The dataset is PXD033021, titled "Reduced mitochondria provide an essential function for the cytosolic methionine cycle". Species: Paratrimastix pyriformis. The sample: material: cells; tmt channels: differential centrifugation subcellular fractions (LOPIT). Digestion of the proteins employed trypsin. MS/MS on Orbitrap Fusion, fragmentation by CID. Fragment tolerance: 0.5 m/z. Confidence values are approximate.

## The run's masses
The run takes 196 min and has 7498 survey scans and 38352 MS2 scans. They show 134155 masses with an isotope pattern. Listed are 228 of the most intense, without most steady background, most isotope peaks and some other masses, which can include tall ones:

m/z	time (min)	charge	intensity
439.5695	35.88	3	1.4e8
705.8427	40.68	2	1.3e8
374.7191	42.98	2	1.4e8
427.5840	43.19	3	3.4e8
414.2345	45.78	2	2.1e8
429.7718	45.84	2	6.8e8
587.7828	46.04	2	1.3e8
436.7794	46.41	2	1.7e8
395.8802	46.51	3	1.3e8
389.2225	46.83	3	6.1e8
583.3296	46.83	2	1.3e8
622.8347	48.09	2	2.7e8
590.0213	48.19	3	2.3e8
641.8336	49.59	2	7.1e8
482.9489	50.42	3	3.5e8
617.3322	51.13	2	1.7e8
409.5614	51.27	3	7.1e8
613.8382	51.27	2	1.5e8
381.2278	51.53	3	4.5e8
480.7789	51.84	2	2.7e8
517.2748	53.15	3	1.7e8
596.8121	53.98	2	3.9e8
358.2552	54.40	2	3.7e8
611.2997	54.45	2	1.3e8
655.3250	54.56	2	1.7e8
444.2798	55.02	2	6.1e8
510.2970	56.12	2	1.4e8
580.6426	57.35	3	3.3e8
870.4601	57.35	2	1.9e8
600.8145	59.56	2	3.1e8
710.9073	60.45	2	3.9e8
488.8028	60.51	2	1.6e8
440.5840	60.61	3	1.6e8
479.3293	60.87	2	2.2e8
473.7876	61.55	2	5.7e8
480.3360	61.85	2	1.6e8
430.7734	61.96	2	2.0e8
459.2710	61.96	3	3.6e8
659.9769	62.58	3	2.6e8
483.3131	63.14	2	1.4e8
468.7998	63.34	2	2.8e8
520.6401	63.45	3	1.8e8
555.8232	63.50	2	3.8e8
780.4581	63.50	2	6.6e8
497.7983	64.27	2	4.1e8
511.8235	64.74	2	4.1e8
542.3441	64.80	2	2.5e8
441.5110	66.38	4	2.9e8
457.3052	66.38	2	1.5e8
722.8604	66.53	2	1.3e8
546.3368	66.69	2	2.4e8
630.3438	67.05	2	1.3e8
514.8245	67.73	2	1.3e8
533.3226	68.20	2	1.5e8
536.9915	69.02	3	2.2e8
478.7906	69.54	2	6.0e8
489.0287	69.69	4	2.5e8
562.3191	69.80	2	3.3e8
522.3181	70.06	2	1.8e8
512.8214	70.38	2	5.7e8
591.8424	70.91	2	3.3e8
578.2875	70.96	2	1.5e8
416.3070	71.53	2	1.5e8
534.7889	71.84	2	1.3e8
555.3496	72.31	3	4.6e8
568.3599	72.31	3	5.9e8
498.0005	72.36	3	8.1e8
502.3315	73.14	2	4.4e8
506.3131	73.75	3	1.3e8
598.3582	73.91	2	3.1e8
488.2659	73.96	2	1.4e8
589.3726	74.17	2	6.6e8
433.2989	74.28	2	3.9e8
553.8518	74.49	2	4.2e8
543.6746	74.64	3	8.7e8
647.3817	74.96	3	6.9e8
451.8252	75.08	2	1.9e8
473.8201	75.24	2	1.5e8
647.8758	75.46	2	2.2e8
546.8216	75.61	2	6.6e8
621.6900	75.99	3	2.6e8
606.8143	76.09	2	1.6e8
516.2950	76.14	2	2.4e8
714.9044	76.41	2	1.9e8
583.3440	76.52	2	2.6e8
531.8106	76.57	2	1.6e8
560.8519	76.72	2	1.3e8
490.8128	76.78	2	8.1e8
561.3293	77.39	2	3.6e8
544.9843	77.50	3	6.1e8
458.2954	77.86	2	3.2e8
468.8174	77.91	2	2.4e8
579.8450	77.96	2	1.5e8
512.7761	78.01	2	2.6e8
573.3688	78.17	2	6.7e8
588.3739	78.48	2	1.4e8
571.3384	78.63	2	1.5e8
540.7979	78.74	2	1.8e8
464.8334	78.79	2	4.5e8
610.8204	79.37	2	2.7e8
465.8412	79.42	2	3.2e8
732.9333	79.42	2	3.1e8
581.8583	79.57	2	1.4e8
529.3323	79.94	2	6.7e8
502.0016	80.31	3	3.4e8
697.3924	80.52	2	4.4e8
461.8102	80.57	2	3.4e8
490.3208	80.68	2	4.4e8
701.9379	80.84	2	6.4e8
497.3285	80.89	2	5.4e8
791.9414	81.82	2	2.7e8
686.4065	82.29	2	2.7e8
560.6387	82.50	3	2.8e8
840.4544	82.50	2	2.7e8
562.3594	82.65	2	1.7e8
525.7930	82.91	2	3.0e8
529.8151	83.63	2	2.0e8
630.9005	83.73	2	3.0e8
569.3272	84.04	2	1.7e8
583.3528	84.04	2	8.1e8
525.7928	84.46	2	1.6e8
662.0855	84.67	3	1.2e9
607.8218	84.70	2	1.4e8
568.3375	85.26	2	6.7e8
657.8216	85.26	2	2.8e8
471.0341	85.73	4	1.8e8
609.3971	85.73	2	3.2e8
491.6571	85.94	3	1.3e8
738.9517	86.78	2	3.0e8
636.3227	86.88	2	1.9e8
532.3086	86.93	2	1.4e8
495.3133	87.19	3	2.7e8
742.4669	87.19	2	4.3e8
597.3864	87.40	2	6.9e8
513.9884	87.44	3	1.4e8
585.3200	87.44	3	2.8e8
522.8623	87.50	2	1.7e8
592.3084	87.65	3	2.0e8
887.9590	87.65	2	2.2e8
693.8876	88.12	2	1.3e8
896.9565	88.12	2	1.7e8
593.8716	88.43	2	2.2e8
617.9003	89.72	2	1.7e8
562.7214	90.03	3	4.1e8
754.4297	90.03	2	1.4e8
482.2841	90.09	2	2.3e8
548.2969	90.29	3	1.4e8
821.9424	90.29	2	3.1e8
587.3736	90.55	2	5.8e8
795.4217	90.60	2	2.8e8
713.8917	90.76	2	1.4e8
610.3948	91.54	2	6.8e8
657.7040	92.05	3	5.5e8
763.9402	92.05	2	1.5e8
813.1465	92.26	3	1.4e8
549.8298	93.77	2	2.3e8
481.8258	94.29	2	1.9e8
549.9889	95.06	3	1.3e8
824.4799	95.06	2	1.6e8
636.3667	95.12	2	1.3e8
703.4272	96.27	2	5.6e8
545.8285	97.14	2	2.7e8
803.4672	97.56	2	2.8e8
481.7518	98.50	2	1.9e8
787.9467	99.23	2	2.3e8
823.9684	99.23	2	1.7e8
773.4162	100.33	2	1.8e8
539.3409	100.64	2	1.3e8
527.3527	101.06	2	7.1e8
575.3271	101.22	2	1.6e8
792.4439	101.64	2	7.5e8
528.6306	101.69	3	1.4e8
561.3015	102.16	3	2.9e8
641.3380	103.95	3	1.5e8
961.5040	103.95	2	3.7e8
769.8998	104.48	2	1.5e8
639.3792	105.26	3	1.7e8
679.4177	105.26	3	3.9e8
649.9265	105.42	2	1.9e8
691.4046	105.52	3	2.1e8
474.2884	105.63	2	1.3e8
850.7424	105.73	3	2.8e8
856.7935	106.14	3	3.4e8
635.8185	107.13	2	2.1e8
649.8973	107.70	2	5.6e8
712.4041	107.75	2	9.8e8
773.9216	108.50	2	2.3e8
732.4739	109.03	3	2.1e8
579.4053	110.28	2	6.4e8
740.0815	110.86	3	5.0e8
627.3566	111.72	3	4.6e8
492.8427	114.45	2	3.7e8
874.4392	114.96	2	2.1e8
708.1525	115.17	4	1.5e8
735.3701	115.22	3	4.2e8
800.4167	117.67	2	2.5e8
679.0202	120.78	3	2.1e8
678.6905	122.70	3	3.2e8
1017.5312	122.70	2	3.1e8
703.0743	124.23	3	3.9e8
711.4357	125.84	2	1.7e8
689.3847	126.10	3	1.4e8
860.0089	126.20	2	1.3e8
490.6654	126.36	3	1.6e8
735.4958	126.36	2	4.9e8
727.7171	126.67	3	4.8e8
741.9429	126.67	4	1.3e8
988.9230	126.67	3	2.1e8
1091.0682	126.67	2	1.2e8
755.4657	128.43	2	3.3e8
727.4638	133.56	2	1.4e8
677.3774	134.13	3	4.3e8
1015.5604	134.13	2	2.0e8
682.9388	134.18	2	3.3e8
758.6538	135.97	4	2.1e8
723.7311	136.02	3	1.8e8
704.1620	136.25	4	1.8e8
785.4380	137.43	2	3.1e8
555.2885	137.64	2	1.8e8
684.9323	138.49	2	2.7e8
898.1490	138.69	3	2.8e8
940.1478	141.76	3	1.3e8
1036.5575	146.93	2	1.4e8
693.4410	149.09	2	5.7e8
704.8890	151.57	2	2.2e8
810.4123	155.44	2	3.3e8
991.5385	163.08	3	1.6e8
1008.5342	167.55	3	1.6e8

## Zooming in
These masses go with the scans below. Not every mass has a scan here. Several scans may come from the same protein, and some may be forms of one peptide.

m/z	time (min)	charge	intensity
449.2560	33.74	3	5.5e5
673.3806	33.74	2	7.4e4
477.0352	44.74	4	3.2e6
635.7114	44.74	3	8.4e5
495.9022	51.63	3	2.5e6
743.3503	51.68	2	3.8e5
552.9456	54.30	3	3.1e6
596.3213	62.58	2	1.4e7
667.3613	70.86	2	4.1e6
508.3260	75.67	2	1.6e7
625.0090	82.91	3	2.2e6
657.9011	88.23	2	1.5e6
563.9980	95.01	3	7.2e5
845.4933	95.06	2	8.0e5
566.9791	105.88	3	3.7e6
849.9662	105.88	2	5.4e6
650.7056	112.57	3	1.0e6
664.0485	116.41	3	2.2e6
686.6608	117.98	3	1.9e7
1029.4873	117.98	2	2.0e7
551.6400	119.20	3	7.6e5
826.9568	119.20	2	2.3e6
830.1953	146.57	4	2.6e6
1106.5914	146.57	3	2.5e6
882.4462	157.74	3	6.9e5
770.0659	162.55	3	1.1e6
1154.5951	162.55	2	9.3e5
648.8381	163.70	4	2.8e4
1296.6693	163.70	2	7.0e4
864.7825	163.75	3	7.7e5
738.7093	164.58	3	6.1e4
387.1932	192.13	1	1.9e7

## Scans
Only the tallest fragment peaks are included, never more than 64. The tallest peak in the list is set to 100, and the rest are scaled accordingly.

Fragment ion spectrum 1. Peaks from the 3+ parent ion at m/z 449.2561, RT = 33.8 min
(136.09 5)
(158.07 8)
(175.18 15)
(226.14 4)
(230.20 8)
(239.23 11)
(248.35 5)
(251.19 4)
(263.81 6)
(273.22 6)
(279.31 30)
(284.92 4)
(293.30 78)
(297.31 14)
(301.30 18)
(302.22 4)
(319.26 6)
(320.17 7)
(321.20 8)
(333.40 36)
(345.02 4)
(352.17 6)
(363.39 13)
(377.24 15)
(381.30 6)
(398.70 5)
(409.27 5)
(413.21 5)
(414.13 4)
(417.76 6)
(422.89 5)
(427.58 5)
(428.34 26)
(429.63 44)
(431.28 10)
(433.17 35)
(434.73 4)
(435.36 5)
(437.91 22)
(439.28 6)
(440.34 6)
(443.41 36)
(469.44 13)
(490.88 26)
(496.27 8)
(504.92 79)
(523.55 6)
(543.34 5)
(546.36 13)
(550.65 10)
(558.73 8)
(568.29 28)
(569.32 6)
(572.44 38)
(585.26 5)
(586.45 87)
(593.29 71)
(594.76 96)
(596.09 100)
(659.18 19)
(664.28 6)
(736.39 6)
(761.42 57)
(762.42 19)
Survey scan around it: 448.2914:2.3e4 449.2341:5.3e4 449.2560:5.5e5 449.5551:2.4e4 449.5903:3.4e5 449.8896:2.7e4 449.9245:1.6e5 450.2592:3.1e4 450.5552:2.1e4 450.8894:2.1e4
Ions assigned: 586.45 is b9^2; 504.92 is b8^2; 293.30 is b3^2; 593.29 is y5; 761.42 is y7; 443.41 is prec-18^3; 762.42 is y7 M+1; 301.30 is b1; 377.24 is b5^2; 175.18 is y1; 297.31 is y5^2; 469.44 is b7^2; 158.07 is y1-17; 496.27 is y4; 321.20 is y2-17; 381.30 is y7^2; 523.55 is y9^2; 273.22 is a1; 409.27 is y3; 136.09 is imm Y
What it could be:
* (+229.16)-AQRPAPSAYR | 0.99
From: Serine/threonine-protein kinase TOR (PAPYR_2437, A0ABQ8USE4)

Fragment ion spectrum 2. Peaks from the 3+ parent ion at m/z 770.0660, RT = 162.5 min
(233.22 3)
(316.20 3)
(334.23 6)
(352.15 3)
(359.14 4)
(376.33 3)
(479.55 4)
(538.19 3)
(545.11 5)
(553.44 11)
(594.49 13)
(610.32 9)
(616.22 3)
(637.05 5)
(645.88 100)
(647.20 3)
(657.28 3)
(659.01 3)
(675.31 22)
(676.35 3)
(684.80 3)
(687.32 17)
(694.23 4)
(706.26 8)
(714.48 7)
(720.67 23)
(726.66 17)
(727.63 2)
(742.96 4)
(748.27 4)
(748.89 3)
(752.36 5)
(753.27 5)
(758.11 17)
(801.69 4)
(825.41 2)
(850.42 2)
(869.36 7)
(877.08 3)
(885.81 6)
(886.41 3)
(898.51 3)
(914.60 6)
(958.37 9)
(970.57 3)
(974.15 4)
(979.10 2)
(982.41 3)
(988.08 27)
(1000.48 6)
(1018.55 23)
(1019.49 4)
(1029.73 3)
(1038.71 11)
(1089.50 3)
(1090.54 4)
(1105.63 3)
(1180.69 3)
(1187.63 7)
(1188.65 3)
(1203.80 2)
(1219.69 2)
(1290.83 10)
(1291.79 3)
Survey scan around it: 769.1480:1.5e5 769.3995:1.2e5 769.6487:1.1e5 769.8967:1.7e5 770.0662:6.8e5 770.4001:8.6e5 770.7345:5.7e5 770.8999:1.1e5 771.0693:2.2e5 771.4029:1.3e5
Ions assigned: 645.88 is b10^2; 988.08 is b17^2; 1018.55 is y10; 675.31 is b5; 1038.71 is b18^2; 553.44 is b8^2; 1290.83 is b10; 610.32 is b9^2; 958.37 is b7; 706.26 is y7; 914.60 is b16^2; 334.23 is y3; 1019.49 is y10 M+1; 676.35 is b5 M+1; 1105.63 is b8; 233.22 is y2; 1291.79 is b10 M+1; 1089.50 is y11; 657.28 is b5-18; 316.20 is y3-18; 538.19 is y5; 850.42 is b14^2; 1219.69 is b9
What it could be:
* (+229.16)-ATTTAPWFNAPTNPAGFTTL | 0.90
From: Uncharacterized protein (PAPYR_10345, A0ABQ8U8S4)

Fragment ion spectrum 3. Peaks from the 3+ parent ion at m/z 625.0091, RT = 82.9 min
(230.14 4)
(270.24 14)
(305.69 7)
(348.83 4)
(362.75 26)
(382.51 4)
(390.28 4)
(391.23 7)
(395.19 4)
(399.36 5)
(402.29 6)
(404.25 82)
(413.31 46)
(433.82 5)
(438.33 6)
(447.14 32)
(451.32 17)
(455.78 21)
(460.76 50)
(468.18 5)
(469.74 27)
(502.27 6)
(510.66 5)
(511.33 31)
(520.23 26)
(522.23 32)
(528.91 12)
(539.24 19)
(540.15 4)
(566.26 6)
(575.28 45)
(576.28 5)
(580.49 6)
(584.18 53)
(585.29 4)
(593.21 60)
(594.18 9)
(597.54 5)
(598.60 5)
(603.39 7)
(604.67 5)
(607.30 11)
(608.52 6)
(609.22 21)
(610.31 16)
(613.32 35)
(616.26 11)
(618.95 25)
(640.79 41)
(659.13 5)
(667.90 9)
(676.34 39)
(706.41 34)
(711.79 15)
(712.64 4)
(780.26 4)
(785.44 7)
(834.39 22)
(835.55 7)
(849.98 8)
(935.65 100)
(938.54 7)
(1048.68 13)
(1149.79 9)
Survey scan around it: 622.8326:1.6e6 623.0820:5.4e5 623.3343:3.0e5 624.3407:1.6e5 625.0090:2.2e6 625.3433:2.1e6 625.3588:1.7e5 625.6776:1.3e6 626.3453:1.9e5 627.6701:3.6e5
Ions assigned: 935.65 is y8; 593.21 is y5; 584.18 is b9^2; 460.76 is b7-18^2; 413.31 is b6^2; 575.28 is y10^2; 640.79 is b10^2; 676.34 is b11^2; 706.41 is y6; 522.23 is y4; 511.33 is a3; 469.74 is b7^2; 362.75 is b5^2; 520.23 is b8^2; 618.95 is prec-18^3; 834.39 is y7; 539.24 is b3; 451.32 is y3; 711.79 is b12^2; 270.24 is b3^2; 1048.68 is y9; 594.18 is y5 M+1; 849.98 is b14^2; 835.55 is y7 M+1; 305.69 is b4^2; 785.44 is b13^2; 938.54 is b7; 566.26 is y10-18^2; 402.29 is b2; 468.18 is y8^2; 540.15 is b3 M+1
What it could be:
* (+229.16)-TAHANTITQLAAFER | 0.99
From: Arp2/3 complex 41 kDa subunit (PAPYR_2099, A0ABQ8USK1)

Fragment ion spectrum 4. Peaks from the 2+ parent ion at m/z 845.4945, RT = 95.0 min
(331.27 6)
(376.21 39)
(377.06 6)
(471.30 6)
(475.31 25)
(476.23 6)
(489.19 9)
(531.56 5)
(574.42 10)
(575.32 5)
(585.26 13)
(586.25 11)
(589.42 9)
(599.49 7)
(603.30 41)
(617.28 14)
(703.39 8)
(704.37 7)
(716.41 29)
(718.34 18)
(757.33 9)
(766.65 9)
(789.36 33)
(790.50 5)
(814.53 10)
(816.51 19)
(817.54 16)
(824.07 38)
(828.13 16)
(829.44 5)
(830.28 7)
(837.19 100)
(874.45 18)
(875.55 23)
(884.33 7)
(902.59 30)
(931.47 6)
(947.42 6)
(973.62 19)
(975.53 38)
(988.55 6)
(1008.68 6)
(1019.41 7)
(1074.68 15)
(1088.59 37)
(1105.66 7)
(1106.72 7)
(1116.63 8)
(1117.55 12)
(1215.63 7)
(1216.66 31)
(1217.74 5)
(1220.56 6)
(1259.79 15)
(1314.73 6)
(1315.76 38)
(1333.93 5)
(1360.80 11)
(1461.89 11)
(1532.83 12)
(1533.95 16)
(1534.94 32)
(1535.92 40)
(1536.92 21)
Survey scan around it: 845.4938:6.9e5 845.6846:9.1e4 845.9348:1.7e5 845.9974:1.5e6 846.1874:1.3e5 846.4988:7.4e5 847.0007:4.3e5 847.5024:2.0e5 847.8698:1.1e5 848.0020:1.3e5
Ions assigned: 376.21 is y1; 1088.59 is y8-17 or a9; 475.31 is y2; 816.51 is y5; 874.45 is b7; 585.26 is b4; 574.42 is y3; 1116.63 is b9; 703.39 is y4; 1105.66 is y8; 1215.63 is b10; 471.30 is b3; 377.06 is y1 M+1; 476.23 is y2 M+1; 931.47 is y6; 575.32 is y3 M+1
What it could be:
* (+229.16)-AGLNSSDIEVVK(+229.16) | 0.99
From: Serine/threonine-protein kinase TOR (PAPYR_2437, A0ABQ8USE4)

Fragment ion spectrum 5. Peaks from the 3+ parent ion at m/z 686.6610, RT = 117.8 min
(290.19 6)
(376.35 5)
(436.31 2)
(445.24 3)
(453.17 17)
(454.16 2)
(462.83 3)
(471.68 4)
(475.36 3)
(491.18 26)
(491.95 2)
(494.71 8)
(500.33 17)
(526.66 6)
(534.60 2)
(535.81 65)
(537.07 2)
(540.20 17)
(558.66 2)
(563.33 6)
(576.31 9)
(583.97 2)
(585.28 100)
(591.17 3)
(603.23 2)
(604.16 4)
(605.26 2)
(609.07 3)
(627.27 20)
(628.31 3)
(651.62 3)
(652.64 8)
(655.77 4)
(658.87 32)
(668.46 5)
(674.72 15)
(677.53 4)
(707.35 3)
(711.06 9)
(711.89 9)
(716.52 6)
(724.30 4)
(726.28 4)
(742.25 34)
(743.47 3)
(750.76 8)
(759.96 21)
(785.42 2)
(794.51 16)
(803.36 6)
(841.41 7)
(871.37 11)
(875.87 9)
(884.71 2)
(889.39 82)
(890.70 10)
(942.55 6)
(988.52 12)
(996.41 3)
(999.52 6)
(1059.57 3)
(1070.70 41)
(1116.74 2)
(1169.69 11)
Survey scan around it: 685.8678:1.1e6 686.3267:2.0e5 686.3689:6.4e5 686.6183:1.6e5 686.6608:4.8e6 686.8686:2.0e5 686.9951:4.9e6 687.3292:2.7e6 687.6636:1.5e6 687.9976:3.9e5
Ions assigned: 585.28 is b9^2; 889.39 is y7; 535.81 is b8^2; 1070.70 is b8; 742.25 is y6; 658.87 is b10^2; 759.96 is b12^2; 627.27 is y5; 500.33 is b7^2; 453.17 is y3; 540.20 is y4; 794.51 is b13-18^2; 988.52 is y8; 1169.69 is b9; 871.37 is y7-18; 576.31 is b9-18^2; 875.87 is b14-18^2; 750.76 is b12-18^2; 494.71 is y8^2; 841.41 is b5; 999.52 is b7; 563.33 is b3; 716.52 is b11^2; 290.19 is y2; 803.36 is b13^2; 726.28 is b4; 724.30 is y6-18; 1059.57 is y9; 628.31 is y5 M+1; 558.66 is y10^2; 454.16 is y3 M+1
What it could be:
* (+229.16)-GYLYDTGAVFDSSYDR | 0.99
From: peptidylprolyl isomerase (PAPYR_3226, A0ABQ8UN35)

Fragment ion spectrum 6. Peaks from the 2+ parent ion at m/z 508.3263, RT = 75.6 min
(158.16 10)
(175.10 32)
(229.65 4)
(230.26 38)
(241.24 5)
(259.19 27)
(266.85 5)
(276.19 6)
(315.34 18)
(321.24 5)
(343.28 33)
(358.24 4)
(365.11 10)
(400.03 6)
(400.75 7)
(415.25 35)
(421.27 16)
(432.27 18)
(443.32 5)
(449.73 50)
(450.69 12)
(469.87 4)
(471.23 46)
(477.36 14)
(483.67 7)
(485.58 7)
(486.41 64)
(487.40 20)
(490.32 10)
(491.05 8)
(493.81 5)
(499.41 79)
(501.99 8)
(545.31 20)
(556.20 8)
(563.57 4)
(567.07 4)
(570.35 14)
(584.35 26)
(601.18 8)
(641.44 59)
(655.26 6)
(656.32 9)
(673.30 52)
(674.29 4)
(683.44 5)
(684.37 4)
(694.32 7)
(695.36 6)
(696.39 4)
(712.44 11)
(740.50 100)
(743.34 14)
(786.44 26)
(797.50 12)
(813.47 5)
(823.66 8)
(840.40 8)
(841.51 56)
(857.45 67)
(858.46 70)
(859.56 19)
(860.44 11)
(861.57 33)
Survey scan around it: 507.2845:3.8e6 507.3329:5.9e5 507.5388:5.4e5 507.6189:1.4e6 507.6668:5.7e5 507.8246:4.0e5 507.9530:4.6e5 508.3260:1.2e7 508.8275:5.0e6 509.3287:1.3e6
Ions assigned: 740.50 is b5; 499.41 is prec-18^2; 641.44 is b4; 841.51 is b6; 673.30 is y6; 471.23 is b2; 343.28 is b1; 175.10 is y1; 259.19 is y2-17; 584.35 is b3; 545.31 is y5; 432.27 is y4; 315.34 is a1; 712.44 is a5; 158.16 is y1-17; 656.32 is y6-17; 276.19 is y2; 813.47 is a6; 443.32 is a2; 674.29 is y6 M+1; 358.24 is y3-17
What it could be:
* (+229.16)-LQIGVTR | 0.99
From: peptidylprolyl isomerase (PAPYR_3226, A0ABQ8UN35)

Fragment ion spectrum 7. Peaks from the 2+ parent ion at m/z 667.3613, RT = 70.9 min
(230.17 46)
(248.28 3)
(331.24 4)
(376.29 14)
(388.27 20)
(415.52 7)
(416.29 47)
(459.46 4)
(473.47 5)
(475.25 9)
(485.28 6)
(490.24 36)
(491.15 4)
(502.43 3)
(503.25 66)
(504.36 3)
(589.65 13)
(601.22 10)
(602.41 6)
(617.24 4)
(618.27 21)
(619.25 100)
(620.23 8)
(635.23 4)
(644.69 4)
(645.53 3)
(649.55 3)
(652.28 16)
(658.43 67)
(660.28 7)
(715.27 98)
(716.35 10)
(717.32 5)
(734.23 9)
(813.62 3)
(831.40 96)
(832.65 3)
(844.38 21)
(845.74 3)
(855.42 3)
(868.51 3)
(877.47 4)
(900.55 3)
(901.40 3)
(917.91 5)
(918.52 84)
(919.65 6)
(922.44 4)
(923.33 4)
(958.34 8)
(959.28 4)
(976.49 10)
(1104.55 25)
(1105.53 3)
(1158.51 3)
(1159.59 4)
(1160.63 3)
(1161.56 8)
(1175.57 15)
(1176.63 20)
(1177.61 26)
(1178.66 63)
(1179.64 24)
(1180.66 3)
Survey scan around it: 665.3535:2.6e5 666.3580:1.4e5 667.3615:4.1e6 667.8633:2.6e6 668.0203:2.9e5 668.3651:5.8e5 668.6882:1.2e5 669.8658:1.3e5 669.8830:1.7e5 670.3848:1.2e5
Ions assigned: 619.25 is y3; 715.27 is b4; 831.40 is y5; 918.52 is y6; 658.43 is prec-18^2; 503.25 is b2; 416.29 is b1 or y5^2; 490.24 is y2; 844.38 is b5; 388.27 is a1; 376.29 is y1; 475.25 is a2; 734.23 is y4; 620.23 is y3 M+1; 958.34 is b6; 919.65 is y6 M+1; 485.28 is b2-18; 959.28 is b6 M+1; 491.15 is y2 M+1; 504.36 is b2 M+1
What it could be:
* (+229.16)-WSPDENK(+229.16) | 0.99
From: Arp2/3 complex 41 kDa subunit (PAPYR_2099, A0ABQ8USK1)

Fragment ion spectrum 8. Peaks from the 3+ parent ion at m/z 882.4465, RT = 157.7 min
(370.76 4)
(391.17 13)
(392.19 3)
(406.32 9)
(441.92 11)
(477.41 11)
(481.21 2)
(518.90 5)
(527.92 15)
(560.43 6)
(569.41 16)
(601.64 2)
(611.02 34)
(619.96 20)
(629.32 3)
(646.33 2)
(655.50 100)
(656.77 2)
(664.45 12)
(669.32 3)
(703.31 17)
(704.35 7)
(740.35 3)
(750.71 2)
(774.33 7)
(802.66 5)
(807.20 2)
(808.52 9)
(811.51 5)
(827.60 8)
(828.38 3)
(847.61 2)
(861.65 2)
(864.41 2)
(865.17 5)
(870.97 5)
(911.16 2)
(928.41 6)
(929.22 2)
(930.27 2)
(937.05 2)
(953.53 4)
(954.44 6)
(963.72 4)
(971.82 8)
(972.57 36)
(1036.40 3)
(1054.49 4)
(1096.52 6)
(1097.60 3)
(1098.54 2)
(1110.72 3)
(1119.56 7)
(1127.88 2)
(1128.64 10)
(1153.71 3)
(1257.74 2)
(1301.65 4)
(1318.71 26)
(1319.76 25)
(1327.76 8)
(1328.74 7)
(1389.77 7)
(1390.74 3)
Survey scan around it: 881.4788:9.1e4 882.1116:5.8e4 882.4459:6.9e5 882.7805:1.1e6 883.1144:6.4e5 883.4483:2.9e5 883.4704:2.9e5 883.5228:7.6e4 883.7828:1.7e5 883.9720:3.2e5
Ions assigned: 655.50 is b13-18^2; 1318.71 is y12; 1319.76 is y12 M+1; 619.96 is b12-18^2; 703.31 is y7; 527.92 is b10^2; 391.17 is y4; 664.45 is b13^2; 441.92 is b8^2; 477.41 is b9^2; 406.32 is b7^2; 1327.76 is b13; 774.33 is y8; 1328.74 is b13 M+1; 1389.77 is y13; 704.35 is y7 M+1; 811.51 is b7; 953.53 is b9; 1054.49 is b10; 740.35 is b6; 392.19 is y4 M+1; 1390.74 is y13 M+1; 669.32 is b5; 864.41 is b8-18
What it could be:
* (+229.16)-AEPAAAAAATTTAPWFNAPTNPAGF | 0.90
From: Uncharacterized protein (PAPYR_10345, A0ABQ8U8S4)

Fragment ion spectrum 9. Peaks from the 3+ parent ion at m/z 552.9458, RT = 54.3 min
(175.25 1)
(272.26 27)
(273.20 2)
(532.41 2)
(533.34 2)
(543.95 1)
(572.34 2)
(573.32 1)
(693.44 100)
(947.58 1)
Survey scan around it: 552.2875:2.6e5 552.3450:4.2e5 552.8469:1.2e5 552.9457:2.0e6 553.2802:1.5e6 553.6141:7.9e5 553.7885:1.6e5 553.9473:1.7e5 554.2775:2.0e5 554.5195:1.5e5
Ions assigned: 693.44 is b10^2; 272.26 is y2
What it could be:
* (+229.16)-VREDESPPMDPR | 0.60
From: Hyaluronan/mRNA-binding protein domain-containing protein (PAPYR_193, A0ABQ8V010), if the peptide is right

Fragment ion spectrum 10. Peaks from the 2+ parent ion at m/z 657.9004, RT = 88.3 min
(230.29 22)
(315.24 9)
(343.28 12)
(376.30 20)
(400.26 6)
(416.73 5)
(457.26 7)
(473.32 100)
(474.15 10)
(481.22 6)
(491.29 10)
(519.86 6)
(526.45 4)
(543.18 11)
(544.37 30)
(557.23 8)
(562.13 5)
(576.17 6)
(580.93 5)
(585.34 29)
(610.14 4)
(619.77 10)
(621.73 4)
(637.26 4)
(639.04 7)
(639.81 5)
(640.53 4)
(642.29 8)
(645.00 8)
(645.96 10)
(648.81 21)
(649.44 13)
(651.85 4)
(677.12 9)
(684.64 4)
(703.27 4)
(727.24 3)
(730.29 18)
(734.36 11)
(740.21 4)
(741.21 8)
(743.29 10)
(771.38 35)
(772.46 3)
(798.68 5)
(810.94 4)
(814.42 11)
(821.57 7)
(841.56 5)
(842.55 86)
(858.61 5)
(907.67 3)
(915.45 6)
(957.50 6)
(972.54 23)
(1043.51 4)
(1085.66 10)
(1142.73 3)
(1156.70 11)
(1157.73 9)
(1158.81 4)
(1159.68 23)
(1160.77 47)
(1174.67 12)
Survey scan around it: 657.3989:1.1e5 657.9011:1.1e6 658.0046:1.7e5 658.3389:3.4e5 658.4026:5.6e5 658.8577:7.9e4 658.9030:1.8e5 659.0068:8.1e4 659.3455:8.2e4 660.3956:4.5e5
Ions assigned: none
What it could be: no confident match

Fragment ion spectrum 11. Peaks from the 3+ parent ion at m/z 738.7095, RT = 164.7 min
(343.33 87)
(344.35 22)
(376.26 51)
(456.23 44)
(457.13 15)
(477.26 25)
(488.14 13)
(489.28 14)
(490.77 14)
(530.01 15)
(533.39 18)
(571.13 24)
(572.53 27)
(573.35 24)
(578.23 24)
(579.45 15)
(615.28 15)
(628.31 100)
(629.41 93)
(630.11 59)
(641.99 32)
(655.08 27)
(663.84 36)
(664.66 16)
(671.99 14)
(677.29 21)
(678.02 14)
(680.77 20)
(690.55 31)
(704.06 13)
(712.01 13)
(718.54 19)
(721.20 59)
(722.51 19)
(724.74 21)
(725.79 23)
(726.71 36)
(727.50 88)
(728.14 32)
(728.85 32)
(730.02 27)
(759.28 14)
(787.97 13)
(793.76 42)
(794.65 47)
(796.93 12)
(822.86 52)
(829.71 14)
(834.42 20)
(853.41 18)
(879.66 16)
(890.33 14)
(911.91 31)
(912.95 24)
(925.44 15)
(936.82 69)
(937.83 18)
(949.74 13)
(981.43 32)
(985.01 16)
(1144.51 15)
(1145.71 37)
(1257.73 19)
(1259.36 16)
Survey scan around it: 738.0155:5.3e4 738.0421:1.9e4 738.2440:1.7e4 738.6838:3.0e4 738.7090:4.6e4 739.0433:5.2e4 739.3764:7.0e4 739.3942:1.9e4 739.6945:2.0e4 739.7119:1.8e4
Ions assigned: 628.31 is y6; 343.33 is y3; 936.82 is b15^2; 822.86 is b13^2; 456.23 is y4; 793.76 is b12^2; 663.84 is b10-18^2; 981.43 is b7; 571.13 is y5; 834.42 is b6; 1257.73 is b9; 533.39 is b3; 853.41 is y8-17; 985.01 is b16^2; 1144.51 is b8; 457.13 is y4 M+1
What it could be:
* (+229.16)-GDMGPFFYISELGDLPAR | 0.99
From: Serine/threonine-protein kinase QSK (PAPYR_6892, A0ABQ8UI95)

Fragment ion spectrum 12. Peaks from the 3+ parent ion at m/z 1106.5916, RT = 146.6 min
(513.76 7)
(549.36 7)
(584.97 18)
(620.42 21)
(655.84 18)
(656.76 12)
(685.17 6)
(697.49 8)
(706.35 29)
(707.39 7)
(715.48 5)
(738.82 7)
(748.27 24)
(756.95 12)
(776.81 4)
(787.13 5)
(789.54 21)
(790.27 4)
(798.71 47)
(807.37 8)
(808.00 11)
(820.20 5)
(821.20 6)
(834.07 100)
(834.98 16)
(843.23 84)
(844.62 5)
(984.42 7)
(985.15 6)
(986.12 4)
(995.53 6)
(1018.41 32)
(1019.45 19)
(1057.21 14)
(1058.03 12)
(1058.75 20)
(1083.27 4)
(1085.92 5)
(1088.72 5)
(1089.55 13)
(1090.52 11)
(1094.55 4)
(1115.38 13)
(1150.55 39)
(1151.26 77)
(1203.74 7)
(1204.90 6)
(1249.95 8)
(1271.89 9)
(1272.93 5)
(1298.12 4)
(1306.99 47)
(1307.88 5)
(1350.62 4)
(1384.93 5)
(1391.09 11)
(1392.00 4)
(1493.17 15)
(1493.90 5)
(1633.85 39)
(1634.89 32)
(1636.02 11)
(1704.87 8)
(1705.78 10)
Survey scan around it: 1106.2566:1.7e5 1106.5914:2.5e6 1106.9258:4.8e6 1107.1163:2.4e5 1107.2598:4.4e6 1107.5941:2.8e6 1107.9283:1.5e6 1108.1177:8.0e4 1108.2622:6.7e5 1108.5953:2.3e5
Compared with scan 2, this peptide measures about 1009.58 Da heavier. Shared peaks include that scan's y7, y10 and y11. Moved by the same mass, divided by the ion's charge: scan 2's b9^2 to 1115.38 (b18^2 here), b10^2 to 1150.55 (b19^2 here), b17^2 to 1493.17 (b26^2 here).
Ions assigned: 834.07 is b14-18^2; 843.23 is b14^2; 1306.99 is b22^2; 1150.55 is b19^2; 1633.85 is y15; 1634.89 is y15 M+1; 1018.41 is y10; 706.35 is y7; 620.42 is b9^2; 1019.45 is y10 M+1; 584.97 is b8^2; 655.84 is b10^2; 1493.17 is b26^2; 1115.38 is b18^2; 1089.55 is y11; 756.95 is b12^2; 1391.09 is b24^2; 1090.52 is y11 M+1; 1705.78 is y16 M+1; 1249.95 is b21^2; 807.37 is b13^2; 1704.87 is y16; 513.76 is b6^2; 549.36 is b7^2; 984.42 is b16^2; 1203.74 is y12; 707.39 is y7 M+1; 1204.90 is y12 M+1; 1350.62 is y13
What it could be:
* (+229.16)-K(+229.16)AEPAAAAAATTTAPWFNAPTNPAGFTTL | 0.99
From: Uncharacterized protein (PAPYR_10345, A0ABQ8U8S4)

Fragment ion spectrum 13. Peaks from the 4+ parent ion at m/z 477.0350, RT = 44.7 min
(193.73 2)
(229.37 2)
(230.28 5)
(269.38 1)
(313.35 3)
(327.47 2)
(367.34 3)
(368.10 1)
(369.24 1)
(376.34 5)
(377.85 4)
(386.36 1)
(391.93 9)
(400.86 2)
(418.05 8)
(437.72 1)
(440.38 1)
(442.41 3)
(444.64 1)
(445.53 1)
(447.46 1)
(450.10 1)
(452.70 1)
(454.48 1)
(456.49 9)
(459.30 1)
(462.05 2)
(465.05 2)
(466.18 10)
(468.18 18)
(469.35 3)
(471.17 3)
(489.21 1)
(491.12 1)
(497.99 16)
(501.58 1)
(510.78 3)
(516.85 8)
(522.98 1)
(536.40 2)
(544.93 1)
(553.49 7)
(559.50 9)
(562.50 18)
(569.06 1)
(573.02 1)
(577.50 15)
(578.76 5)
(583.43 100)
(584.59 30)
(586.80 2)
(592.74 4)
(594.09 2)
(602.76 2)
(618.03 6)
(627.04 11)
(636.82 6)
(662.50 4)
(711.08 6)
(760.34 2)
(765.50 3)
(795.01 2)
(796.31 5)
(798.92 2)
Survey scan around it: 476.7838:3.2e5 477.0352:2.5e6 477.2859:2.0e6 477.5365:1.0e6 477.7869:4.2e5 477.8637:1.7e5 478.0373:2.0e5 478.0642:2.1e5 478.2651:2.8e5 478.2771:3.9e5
Ions assigned: 562.50 is y5^2; 497.99 is y4^2; 627.04 is y6^2; 456.49 is b6^2; 391.93 is b5^2; 711.08 is y8^2; 376.34 is y1; 662.50 is y7^2; 367.34 is y2^2; 193.73 is b1^2; 586.80 is b8^2
What it could be:
* (+229.16)-RVPAEEC(+57.02)TK(+229.16)K(+229.16) | 0.99
From: peptidylprolyl isomerase (PAPYR_3226, A0ABQ8UN35)

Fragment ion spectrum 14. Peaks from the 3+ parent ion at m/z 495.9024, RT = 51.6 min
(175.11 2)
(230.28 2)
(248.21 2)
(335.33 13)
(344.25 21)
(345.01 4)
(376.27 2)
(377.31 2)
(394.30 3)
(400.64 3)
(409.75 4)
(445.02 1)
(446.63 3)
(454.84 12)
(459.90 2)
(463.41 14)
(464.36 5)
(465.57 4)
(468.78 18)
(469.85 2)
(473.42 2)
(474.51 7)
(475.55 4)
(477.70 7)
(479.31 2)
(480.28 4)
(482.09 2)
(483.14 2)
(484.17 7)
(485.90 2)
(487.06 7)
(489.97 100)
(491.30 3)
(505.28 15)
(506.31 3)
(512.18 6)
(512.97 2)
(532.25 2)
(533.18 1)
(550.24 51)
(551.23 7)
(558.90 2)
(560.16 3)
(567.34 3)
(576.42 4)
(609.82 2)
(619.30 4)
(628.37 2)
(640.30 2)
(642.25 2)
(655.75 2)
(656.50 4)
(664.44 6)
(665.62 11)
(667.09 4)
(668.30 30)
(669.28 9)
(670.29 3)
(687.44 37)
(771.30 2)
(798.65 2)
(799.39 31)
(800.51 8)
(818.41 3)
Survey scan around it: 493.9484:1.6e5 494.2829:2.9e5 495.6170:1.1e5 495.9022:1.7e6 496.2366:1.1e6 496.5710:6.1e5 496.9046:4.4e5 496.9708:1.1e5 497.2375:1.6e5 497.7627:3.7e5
Ions assigned: 489.97 is prec-18^3; 550.24 is y4; 687.44 is y5; 799.39 is b4; 668.30 is b3; 344.25 is y5^2; 468.78 is b5^2; 505.28 is b2; 463.41 is y3; 335.33 is y2 or y5-18^2; 669.28 is b3 M+1; 800.51 is b4 M+1; 551.23 is y4 M+1; 464.36 is y3 M+1; 409.75 is y6^2; 656.50 is b8^2; 576.42 is b7^2; 491.30 is y7^2; 506.31 is b2 M+1; 818.41 is y6; 377.31 is b1
What it could be:
* (+229.16)-FQYMHSQC(+57.02)R | 0.99
From: Uncharacterized protein (PAPYR_7481, A0ABQ8UD55)

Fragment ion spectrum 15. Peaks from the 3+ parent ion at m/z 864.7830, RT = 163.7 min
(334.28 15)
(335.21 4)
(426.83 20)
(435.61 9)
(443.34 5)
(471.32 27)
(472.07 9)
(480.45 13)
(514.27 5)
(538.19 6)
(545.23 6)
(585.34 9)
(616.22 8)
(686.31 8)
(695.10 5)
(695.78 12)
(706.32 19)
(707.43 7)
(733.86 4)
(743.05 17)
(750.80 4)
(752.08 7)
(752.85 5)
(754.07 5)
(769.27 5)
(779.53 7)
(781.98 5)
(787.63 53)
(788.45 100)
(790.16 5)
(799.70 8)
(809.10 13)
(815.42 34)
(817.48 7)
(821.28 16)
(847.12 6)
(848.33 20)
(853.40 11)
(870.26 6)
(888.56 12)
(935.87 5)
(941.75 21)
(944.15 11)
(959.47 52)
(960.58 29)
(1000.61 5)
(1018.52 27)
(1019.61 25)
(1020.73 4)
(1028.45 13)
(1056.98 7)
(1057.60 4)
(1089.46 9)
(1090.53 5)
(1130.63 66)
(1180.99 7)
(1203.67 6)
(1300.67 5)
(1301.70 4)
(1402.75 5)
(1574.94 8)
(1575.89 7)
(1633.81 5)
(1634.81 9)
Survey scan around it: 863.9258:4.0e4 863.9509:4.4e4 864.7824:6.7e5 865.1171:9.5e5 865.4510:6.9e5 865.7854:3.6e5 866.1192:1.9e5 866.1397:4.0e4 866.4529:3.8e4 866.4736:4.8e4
Compared with scan 2, this peptide measures about 284.15 Da heavier. Shared peaks include scan 2's y3, y5, y7, y10 and y11. Shifted by that mass, divided by the ion's charge: scan 2's b5 to 959.47 (b9 here), b8^2 to 695.78 (b12^2 here), b10 to 1574.94 (b14 here).
Ions assigned: 787.63 is b7 or b14^2; 959.47 is b9; 960.58 is b9 M+1; 1018.52 is y10; 706.32 is y7; 334.28 is y3; 480.45 is b9^2; 1028.45 is b19^2 or a10; 888.56 is b8; 695.78 is b12^2; 944.15 is b17^2; 585.34 is b5; 1089.46 is y11; 1574.94 is b14; 686.31 is b6; 1575.89 is b14 M+1; 707.43 is y7 M+1; 538.19 is y5; 1203.67 is y12; 1090.53 is y11 M+1; 1633.81 is y15; 443.34 is b3; 1000.61 is y10-18; 514.27 is b4
What it could be:
* (+229.16)-AAAAATTTAPWFNAPTNPAGFTTL | 0.99
From: Uncharacterized protein (PAPYR_10345, A0ABQ8U8S4)

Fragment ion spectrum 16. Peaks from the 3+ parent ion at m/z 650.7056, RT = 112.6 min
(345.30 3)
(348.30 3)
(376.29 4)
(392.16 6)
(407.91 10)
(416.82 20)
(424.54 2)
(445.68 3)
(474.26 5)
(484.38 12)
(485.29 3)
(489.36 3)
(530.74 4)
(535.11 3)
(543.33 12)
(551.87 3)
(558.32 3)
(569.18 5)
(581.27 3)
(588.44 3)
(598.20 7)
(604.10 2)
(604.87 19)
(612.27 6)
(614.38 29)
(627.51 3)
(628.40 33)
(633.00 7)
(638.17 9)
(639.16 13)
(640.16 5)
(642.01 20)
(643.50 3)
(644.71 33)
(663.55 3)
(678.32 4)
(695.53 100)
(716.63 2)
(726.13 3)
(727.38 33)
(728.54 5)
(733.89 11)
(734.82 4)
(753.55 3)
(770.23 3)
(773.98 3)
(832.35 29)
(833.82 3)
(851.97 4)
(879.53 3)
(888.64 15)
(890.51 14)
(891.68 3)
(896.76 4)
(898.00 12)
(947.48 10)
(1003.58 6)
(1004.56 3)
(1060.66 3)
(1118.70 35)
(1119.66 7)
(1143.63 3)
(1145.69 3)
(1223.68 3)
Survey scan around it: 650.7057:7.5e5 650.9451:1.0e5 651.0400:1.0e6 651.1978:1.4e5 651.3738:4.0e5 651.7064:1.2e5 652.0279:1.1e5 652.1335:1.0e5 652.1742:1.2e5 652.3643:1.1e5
Ions assigned: 695.53 is y6; 1118.70 is b8; 727.38 is b5; 628.40 is b9^2; 644.71 is prec-18^3; 832.35 is y7 or b13^2; 614.38 is b4; 416.82 is y7^2; 888.64 is b14^2; 890.51 is b6; 484.38 is y4; 543.33 is b3; 733.89 is b11^2; 947.48 is y8; 1119.66 is b8 M+1; 1003.58 is b7; 728.54 is b5 M+1; 474.26 is y8^2; 1060.66 is y9; 485.29 is y4 M+1; 1223.68 is y10; 1004.56 is b7 M+1; 891.68 is b6 M+1; 345.30 is b1
What it could be:
* (+229.16)-DVVAIYLDHPNPVIR | 0.99
From: Serine/threonine-protein kinase TOR (PAPYR_2437, A0ABQ8USE4)

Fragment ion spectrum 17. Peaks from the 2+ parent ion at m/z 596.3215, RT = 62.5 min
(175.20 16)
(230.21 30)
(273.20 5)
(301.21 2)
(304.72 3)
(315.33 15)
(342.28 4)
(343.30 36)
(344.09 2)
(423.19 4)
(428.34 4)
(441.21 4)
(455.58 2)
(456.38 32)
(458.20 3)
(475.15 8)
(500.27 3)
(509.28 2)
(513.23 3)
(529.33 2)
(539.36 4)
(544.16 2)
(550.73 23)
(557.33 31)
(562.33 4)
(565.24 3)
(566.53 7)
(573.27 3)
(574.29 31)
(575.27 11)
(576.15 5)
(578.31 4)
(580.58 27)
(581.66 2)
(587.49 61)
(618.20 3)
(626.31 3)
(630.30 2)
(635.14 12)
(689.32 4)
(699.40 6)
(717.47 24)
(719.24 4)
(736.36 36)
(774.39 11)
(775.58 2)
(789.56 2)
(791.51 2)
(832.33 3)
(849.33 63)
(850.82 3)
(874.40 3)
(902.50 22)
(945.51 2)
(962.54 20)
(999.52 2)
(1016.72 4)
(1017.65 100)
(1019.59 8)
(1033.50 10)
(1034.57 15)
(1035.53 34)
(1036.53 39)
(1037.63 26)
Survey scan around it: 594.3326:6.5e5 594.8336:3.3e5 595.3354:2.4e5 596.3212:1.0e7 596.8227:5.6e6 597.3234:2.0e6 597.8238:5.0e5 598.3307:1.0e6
Ions assigned: 1017.65 is b7; 849.33 is y7; 587.49 is prec-18^2; 343.30 is b1; 736.36 is y6; 456.38 is b2; 557.33 is b3; 717.47 is b4; 902.50 is b6; 175.20 is y1; 315.33 is a1; 635.14 is y5; 774.39 is b5; 699.40 is b4-18; 273.20 is y2-17; 428.34 is a2; 719.24 is y6-17; 539.36 is b3-18; 618.20 is y5-17; 458.20 is y4-17; 832.33 is y7-17; 529.33 is a3; 775.58 is b5 M+1; 999.52 is b7-18
What it could be:
* (+229.16)-LLTC(+57.02)GQDR | 0.99
From: Arp2/3 complex 41 kDa subunit (PAPYR_2099, A0ABQ8USK1)

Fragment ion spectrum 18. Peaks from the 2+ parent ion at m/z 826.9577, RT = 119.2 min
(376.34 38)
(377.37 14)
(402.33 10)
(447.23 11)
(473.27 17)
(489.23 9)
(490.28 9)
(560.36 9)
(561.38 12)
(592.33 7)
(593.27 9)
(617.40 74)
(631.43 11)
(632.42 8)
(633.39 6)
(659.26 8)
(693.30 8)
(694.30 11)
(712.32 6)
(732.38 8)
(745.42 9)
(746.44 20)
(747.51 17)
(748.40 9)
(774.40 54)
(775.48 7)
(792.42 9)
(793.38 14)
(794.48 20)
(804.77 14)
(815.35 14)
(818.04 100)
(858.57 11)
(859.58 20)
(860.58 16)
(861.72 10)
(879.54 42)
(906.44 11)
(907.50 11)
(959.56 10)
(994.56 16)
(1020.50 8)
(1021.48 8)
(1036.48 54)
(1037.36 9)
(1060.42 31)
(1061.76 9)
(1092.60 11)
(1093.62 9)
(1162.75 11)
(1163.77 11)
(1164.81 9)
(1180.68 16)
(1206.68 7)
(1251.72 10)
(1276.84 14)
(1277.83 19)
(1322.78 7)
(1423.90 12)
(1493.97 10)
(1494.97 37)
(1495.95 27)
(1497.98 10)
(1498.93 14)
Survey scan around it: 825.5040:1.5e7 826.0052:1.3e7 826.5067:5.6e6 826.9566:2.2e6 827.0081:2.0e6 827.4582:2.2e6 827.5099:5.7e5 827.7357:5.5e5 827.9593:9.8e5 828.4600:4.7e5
Ions assigned: 818.04 is prec-18^2; 617.40 is y4; 774.40 is b5; 1036.48 is b7; 879.54 is y6; 376.34 is y1; 746.44 is a5; 473.27 is b3; 994.56 is y7; 1180.68 is y8; 377.37 is y1 M+1; 631.43 is a4; 447.23 is y2; 1251.72 is y9; 402.33 is b2; 560.36 is y3; 1037.36 is b7 M+1; 732.38 is y5; 659.26 is b4; 775.48 is b5 M+1; 1206.68 is b9; 1322.78 is y10
What it could be:
* (+229.16)-TAAWDFDGLAK(+229.16) | 0.99
From: Phosphatidylinositol-glycan biosynthesis class S protein (PAPYR_8087, A0ABQ8UCV0)

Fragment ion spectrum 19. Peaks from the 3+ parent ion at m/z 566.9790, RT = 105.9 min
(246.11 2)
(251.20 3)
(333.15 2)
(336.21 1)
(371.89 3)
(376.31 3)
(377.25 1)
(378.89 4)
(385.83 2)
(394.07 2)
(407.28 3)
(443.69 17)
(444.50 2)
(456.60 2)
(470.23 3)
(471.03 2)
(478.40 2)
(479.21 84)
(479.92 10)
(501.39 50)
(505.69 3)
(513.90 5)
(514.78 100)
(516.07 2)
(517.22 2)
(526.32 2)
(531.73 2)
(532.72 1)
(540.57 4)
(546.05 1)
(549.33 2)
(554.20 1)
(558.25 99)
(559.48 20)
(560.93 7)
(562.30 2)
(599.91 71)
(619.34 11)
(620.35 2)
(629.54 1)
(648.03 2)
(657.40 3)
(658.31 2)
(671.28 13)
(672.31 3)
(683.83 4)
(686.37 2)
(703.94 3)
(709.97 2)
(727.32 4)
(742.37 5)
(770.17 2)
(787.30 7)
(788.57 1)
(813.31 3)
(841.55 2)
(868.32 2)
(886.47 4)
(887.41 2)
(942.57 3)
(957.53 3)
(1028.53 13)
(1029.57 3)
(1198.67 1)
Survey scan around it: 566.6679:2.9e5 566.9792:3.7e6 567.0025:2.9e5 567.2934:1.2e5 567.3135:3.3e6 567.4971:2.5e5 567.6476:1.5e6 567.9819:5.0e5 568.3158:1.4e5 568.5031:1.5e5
Ions assigned: 514.78 is b8^2; 558.25 is y6; 479.21 is b7^2; 599.91 is b10^2; 501.39 is y5; 443.69 is b6^2; 1028.53 is b8; 671.28 is y7; 787.30 is b5; 742.37 is y8; 886.47 is b6; 683.83 is b12^2; 727.32 is b13^2; 957.53 is b7; 251.20 is y5^2; 407.28 is y9^2; 1029.57 is b8 M+1; 470.23 is b7-18^2; 371.89 is y8^2; 505.69 is b8-18^2; 813.31 is y9; 672.31 is y7 M+1; 333.15 is y3; 887.41 is b6 M+1
What it could be:
* (+229.16)-ALEDEVAALGPASAR | 0.99
From: Uncharacterized protein (PAPYR_7481, A0ABQ8UD55)

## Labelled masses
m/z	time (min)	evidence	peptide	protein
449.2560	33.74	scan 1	(+229.16)-AQRPAPSAYR	Serine/threonine-protein kinase TOR (A0ABQ8USE4)
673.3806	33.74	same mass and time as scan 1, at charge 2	(+229.16)-AQRPAPSAYR	Serine/threonine-protein kinase TOR (A0ABQ8USE4)
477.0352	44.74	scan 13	(+229.16)-RVPAEEC(+57.02)TK(+229.16)K(+229.16)	peptidylprolyl isomerase (A0ABQ8UN35)
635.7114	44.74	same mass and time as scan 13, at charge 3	(+229.16)-RVPAEEC(+57.02)TK(+229.16)K(+229.16)	peptidylprolyl isomerase (A0ABQ8UN35)
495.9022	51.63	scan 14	(+229.16)-FQYMHSQC(+57.02)R	Uncharacterized protein (A0ABQ8UD55)
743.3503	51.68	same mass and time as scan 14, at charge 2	(+229.16)-FQYMHSQC(+57.02)R	Uncharacterized protein (A0ABQ8UD55)
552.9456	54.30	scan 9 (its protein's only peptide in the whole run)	(+229.16)-VREDESPPMDPR (uncertain)	Hyaluronan/mRNA-binding protein domain-containing protein (A0ABQ8V010), if the peptide is right (rests on one peptide)
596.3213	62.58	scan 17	(+229.16)-LLTC(+57.02)GQDR	Arp2/3 complex 41 kDa subunit (A0ABQ8USK1)
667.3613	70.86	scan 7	(+229.16)-WSPDENK(+229.16)	Arp2/3 complex 41 kDa subunit (A0ABQ8USK1)
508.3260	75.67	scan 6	(+229.16)-LQIGVTR	peptidylprolyl isomerase (A0ABQ8UN35)
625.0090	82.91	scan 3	(+229.16)-TAHANTITQLAAFER	Arp2/3 complex 41 kDa subunit (A0ABQ8USK1)
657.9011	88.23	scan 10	unassigned	-
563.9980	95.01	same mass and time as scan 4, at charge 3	(+229.16)-AGLNSSDIEVVK(+229.16)	Serine/threonine-protein kinase TOR (A0ABQ8USE4)
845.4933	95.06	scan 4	(+229.16)-AGLNSSDIEVVK(+229.16)	Serine/threonine-protein kinase TOR (A0ABQ8USE4)
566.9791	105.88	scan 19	(+229.16)-ALEDEVAALGPASAR	Uncharacterized protein (A0ABQ8UD55)
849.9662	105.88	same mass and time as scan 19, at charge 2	(+229.16)-ALEDEVAALGPASAR	Uncharacterized protein (A0ABQ8UD55)
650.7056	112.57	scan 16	(+229.16)-DVVAIYLDHPNPVIR	Serine/threonine-protein kinase TOR (A0ABQ8USE4)
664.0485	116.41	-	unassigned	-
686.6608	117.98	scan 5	(+229.16)-GYLYDTGAVFDSSYDR	peptidylprolyl isomerase (A0ABQ8UN35)
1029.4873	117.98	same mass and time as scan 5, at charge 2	(+229.16)-GYLYDTGAVFDSSYDR	peptidylprolyl isomerase (A0ABQ8UN35)
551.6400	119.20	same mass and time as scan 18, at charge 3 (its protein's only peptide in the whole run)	(+229.16)-TAAWDFDGLAK(+229.16)	Phosphatidylinositol-glycan biosynthesis class S protein (A0ABQ8UCV0) (rests on one peptide)
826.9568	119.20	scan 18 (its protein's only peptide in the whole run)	(+229.16)-TAAWDFDGLAK(+229.16)	Phosphatidylinositol-glycan biosynthesis class S protein (A0ABQ8UCV0) (rests on one peptide)
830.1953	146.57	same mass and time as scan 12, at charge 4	(+229.16)-K(+229.16)AEPAAAAAATTTAPWFNAPTNPAGFTTL	Uncharacterized protein (A0ABQ8U8S4)
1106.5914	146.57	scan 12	(+229.16)-K(+229.16)AEPAAAAAATTTAPWFNAPTNPAGFTTL	Uncharacterized protein (A0ABQ8U8S4)
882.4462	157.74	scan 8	(+229.16)-AEPAAAAAATTTAPWFNAPTNPAGF	Uncharacterized protein (A0ABQ8U8S4)
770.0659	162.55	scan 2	(+229.16)-ATTTAPWFNAPTNPAGFTTL	Uncharacterized protein (A0ABQ8U8S4)
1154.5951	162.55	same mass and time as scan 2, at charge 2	(+229.16)-ATTTAPWFNAPTNPAGFTTL	Uncharacterized protein (A0ABQ8U8S4)
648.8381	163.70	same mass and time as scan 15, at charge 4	(+229.16)-AAAAATTTAPWFNAPTNPAGFTTL	Uncharacterized protein (A0ABQ8U8S4)
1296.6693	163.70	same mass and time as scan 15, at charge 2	(+229.16)-AAAAATTTAPWFNAPTNPAGFTTL	Uncharacterized protein (A0ABQ8U8S4)
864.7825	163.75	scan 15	(+229.16)-AAAAATTTAPWFNAPTNPAGFTTL	Uncharacterized protein (A0ABQ8U8S4)
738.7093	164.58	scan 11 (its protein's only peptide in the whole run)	(+229.16)-GDMGPFFYISELGDLPAR	Serine/threonine-protein kinase QSK (A0ABQ8UI95) (rests on one peptide)
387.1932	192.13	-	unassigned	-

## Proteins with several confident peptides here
- Scans 1, 4 and 16: 3 peptides of Serine/threonine-protein kinase TOR (PAPYR_2437, A0ABQ8USE4). These scans cover residues 92-103, 668-682 and 1479-1488 of its 2046 residues.
- Scans 2, 8, 12 and 15: 4 peptides of Uncharacterized protein (PAPYR_10345, A0ABQ8U8S4). These scans cover residues 333-361 of its 361 residues.
- Scans 3, 7 and 17: 3 peptides of Arp2/3 complex 41 kDa subunit (PAPYR_2099, A0ABQ8USK1). These scans cover residues 82-89, 121-127 and 370-384 of its 413 residues.
- Scans 5, 6 and 13: 3 peptides of peptidylprolyl isomerase (PAPYR_3226, A0ABQ8UN35). These scans cover residues 33-49 and 62-77 of its 148 residues.
- Scans 14 and 19: 2 peptides of Uncharacterized protein (PAPYR_7481, A0ABQ8UD55). These scans cover residues 51-59 and 92-106 of its 117 residues.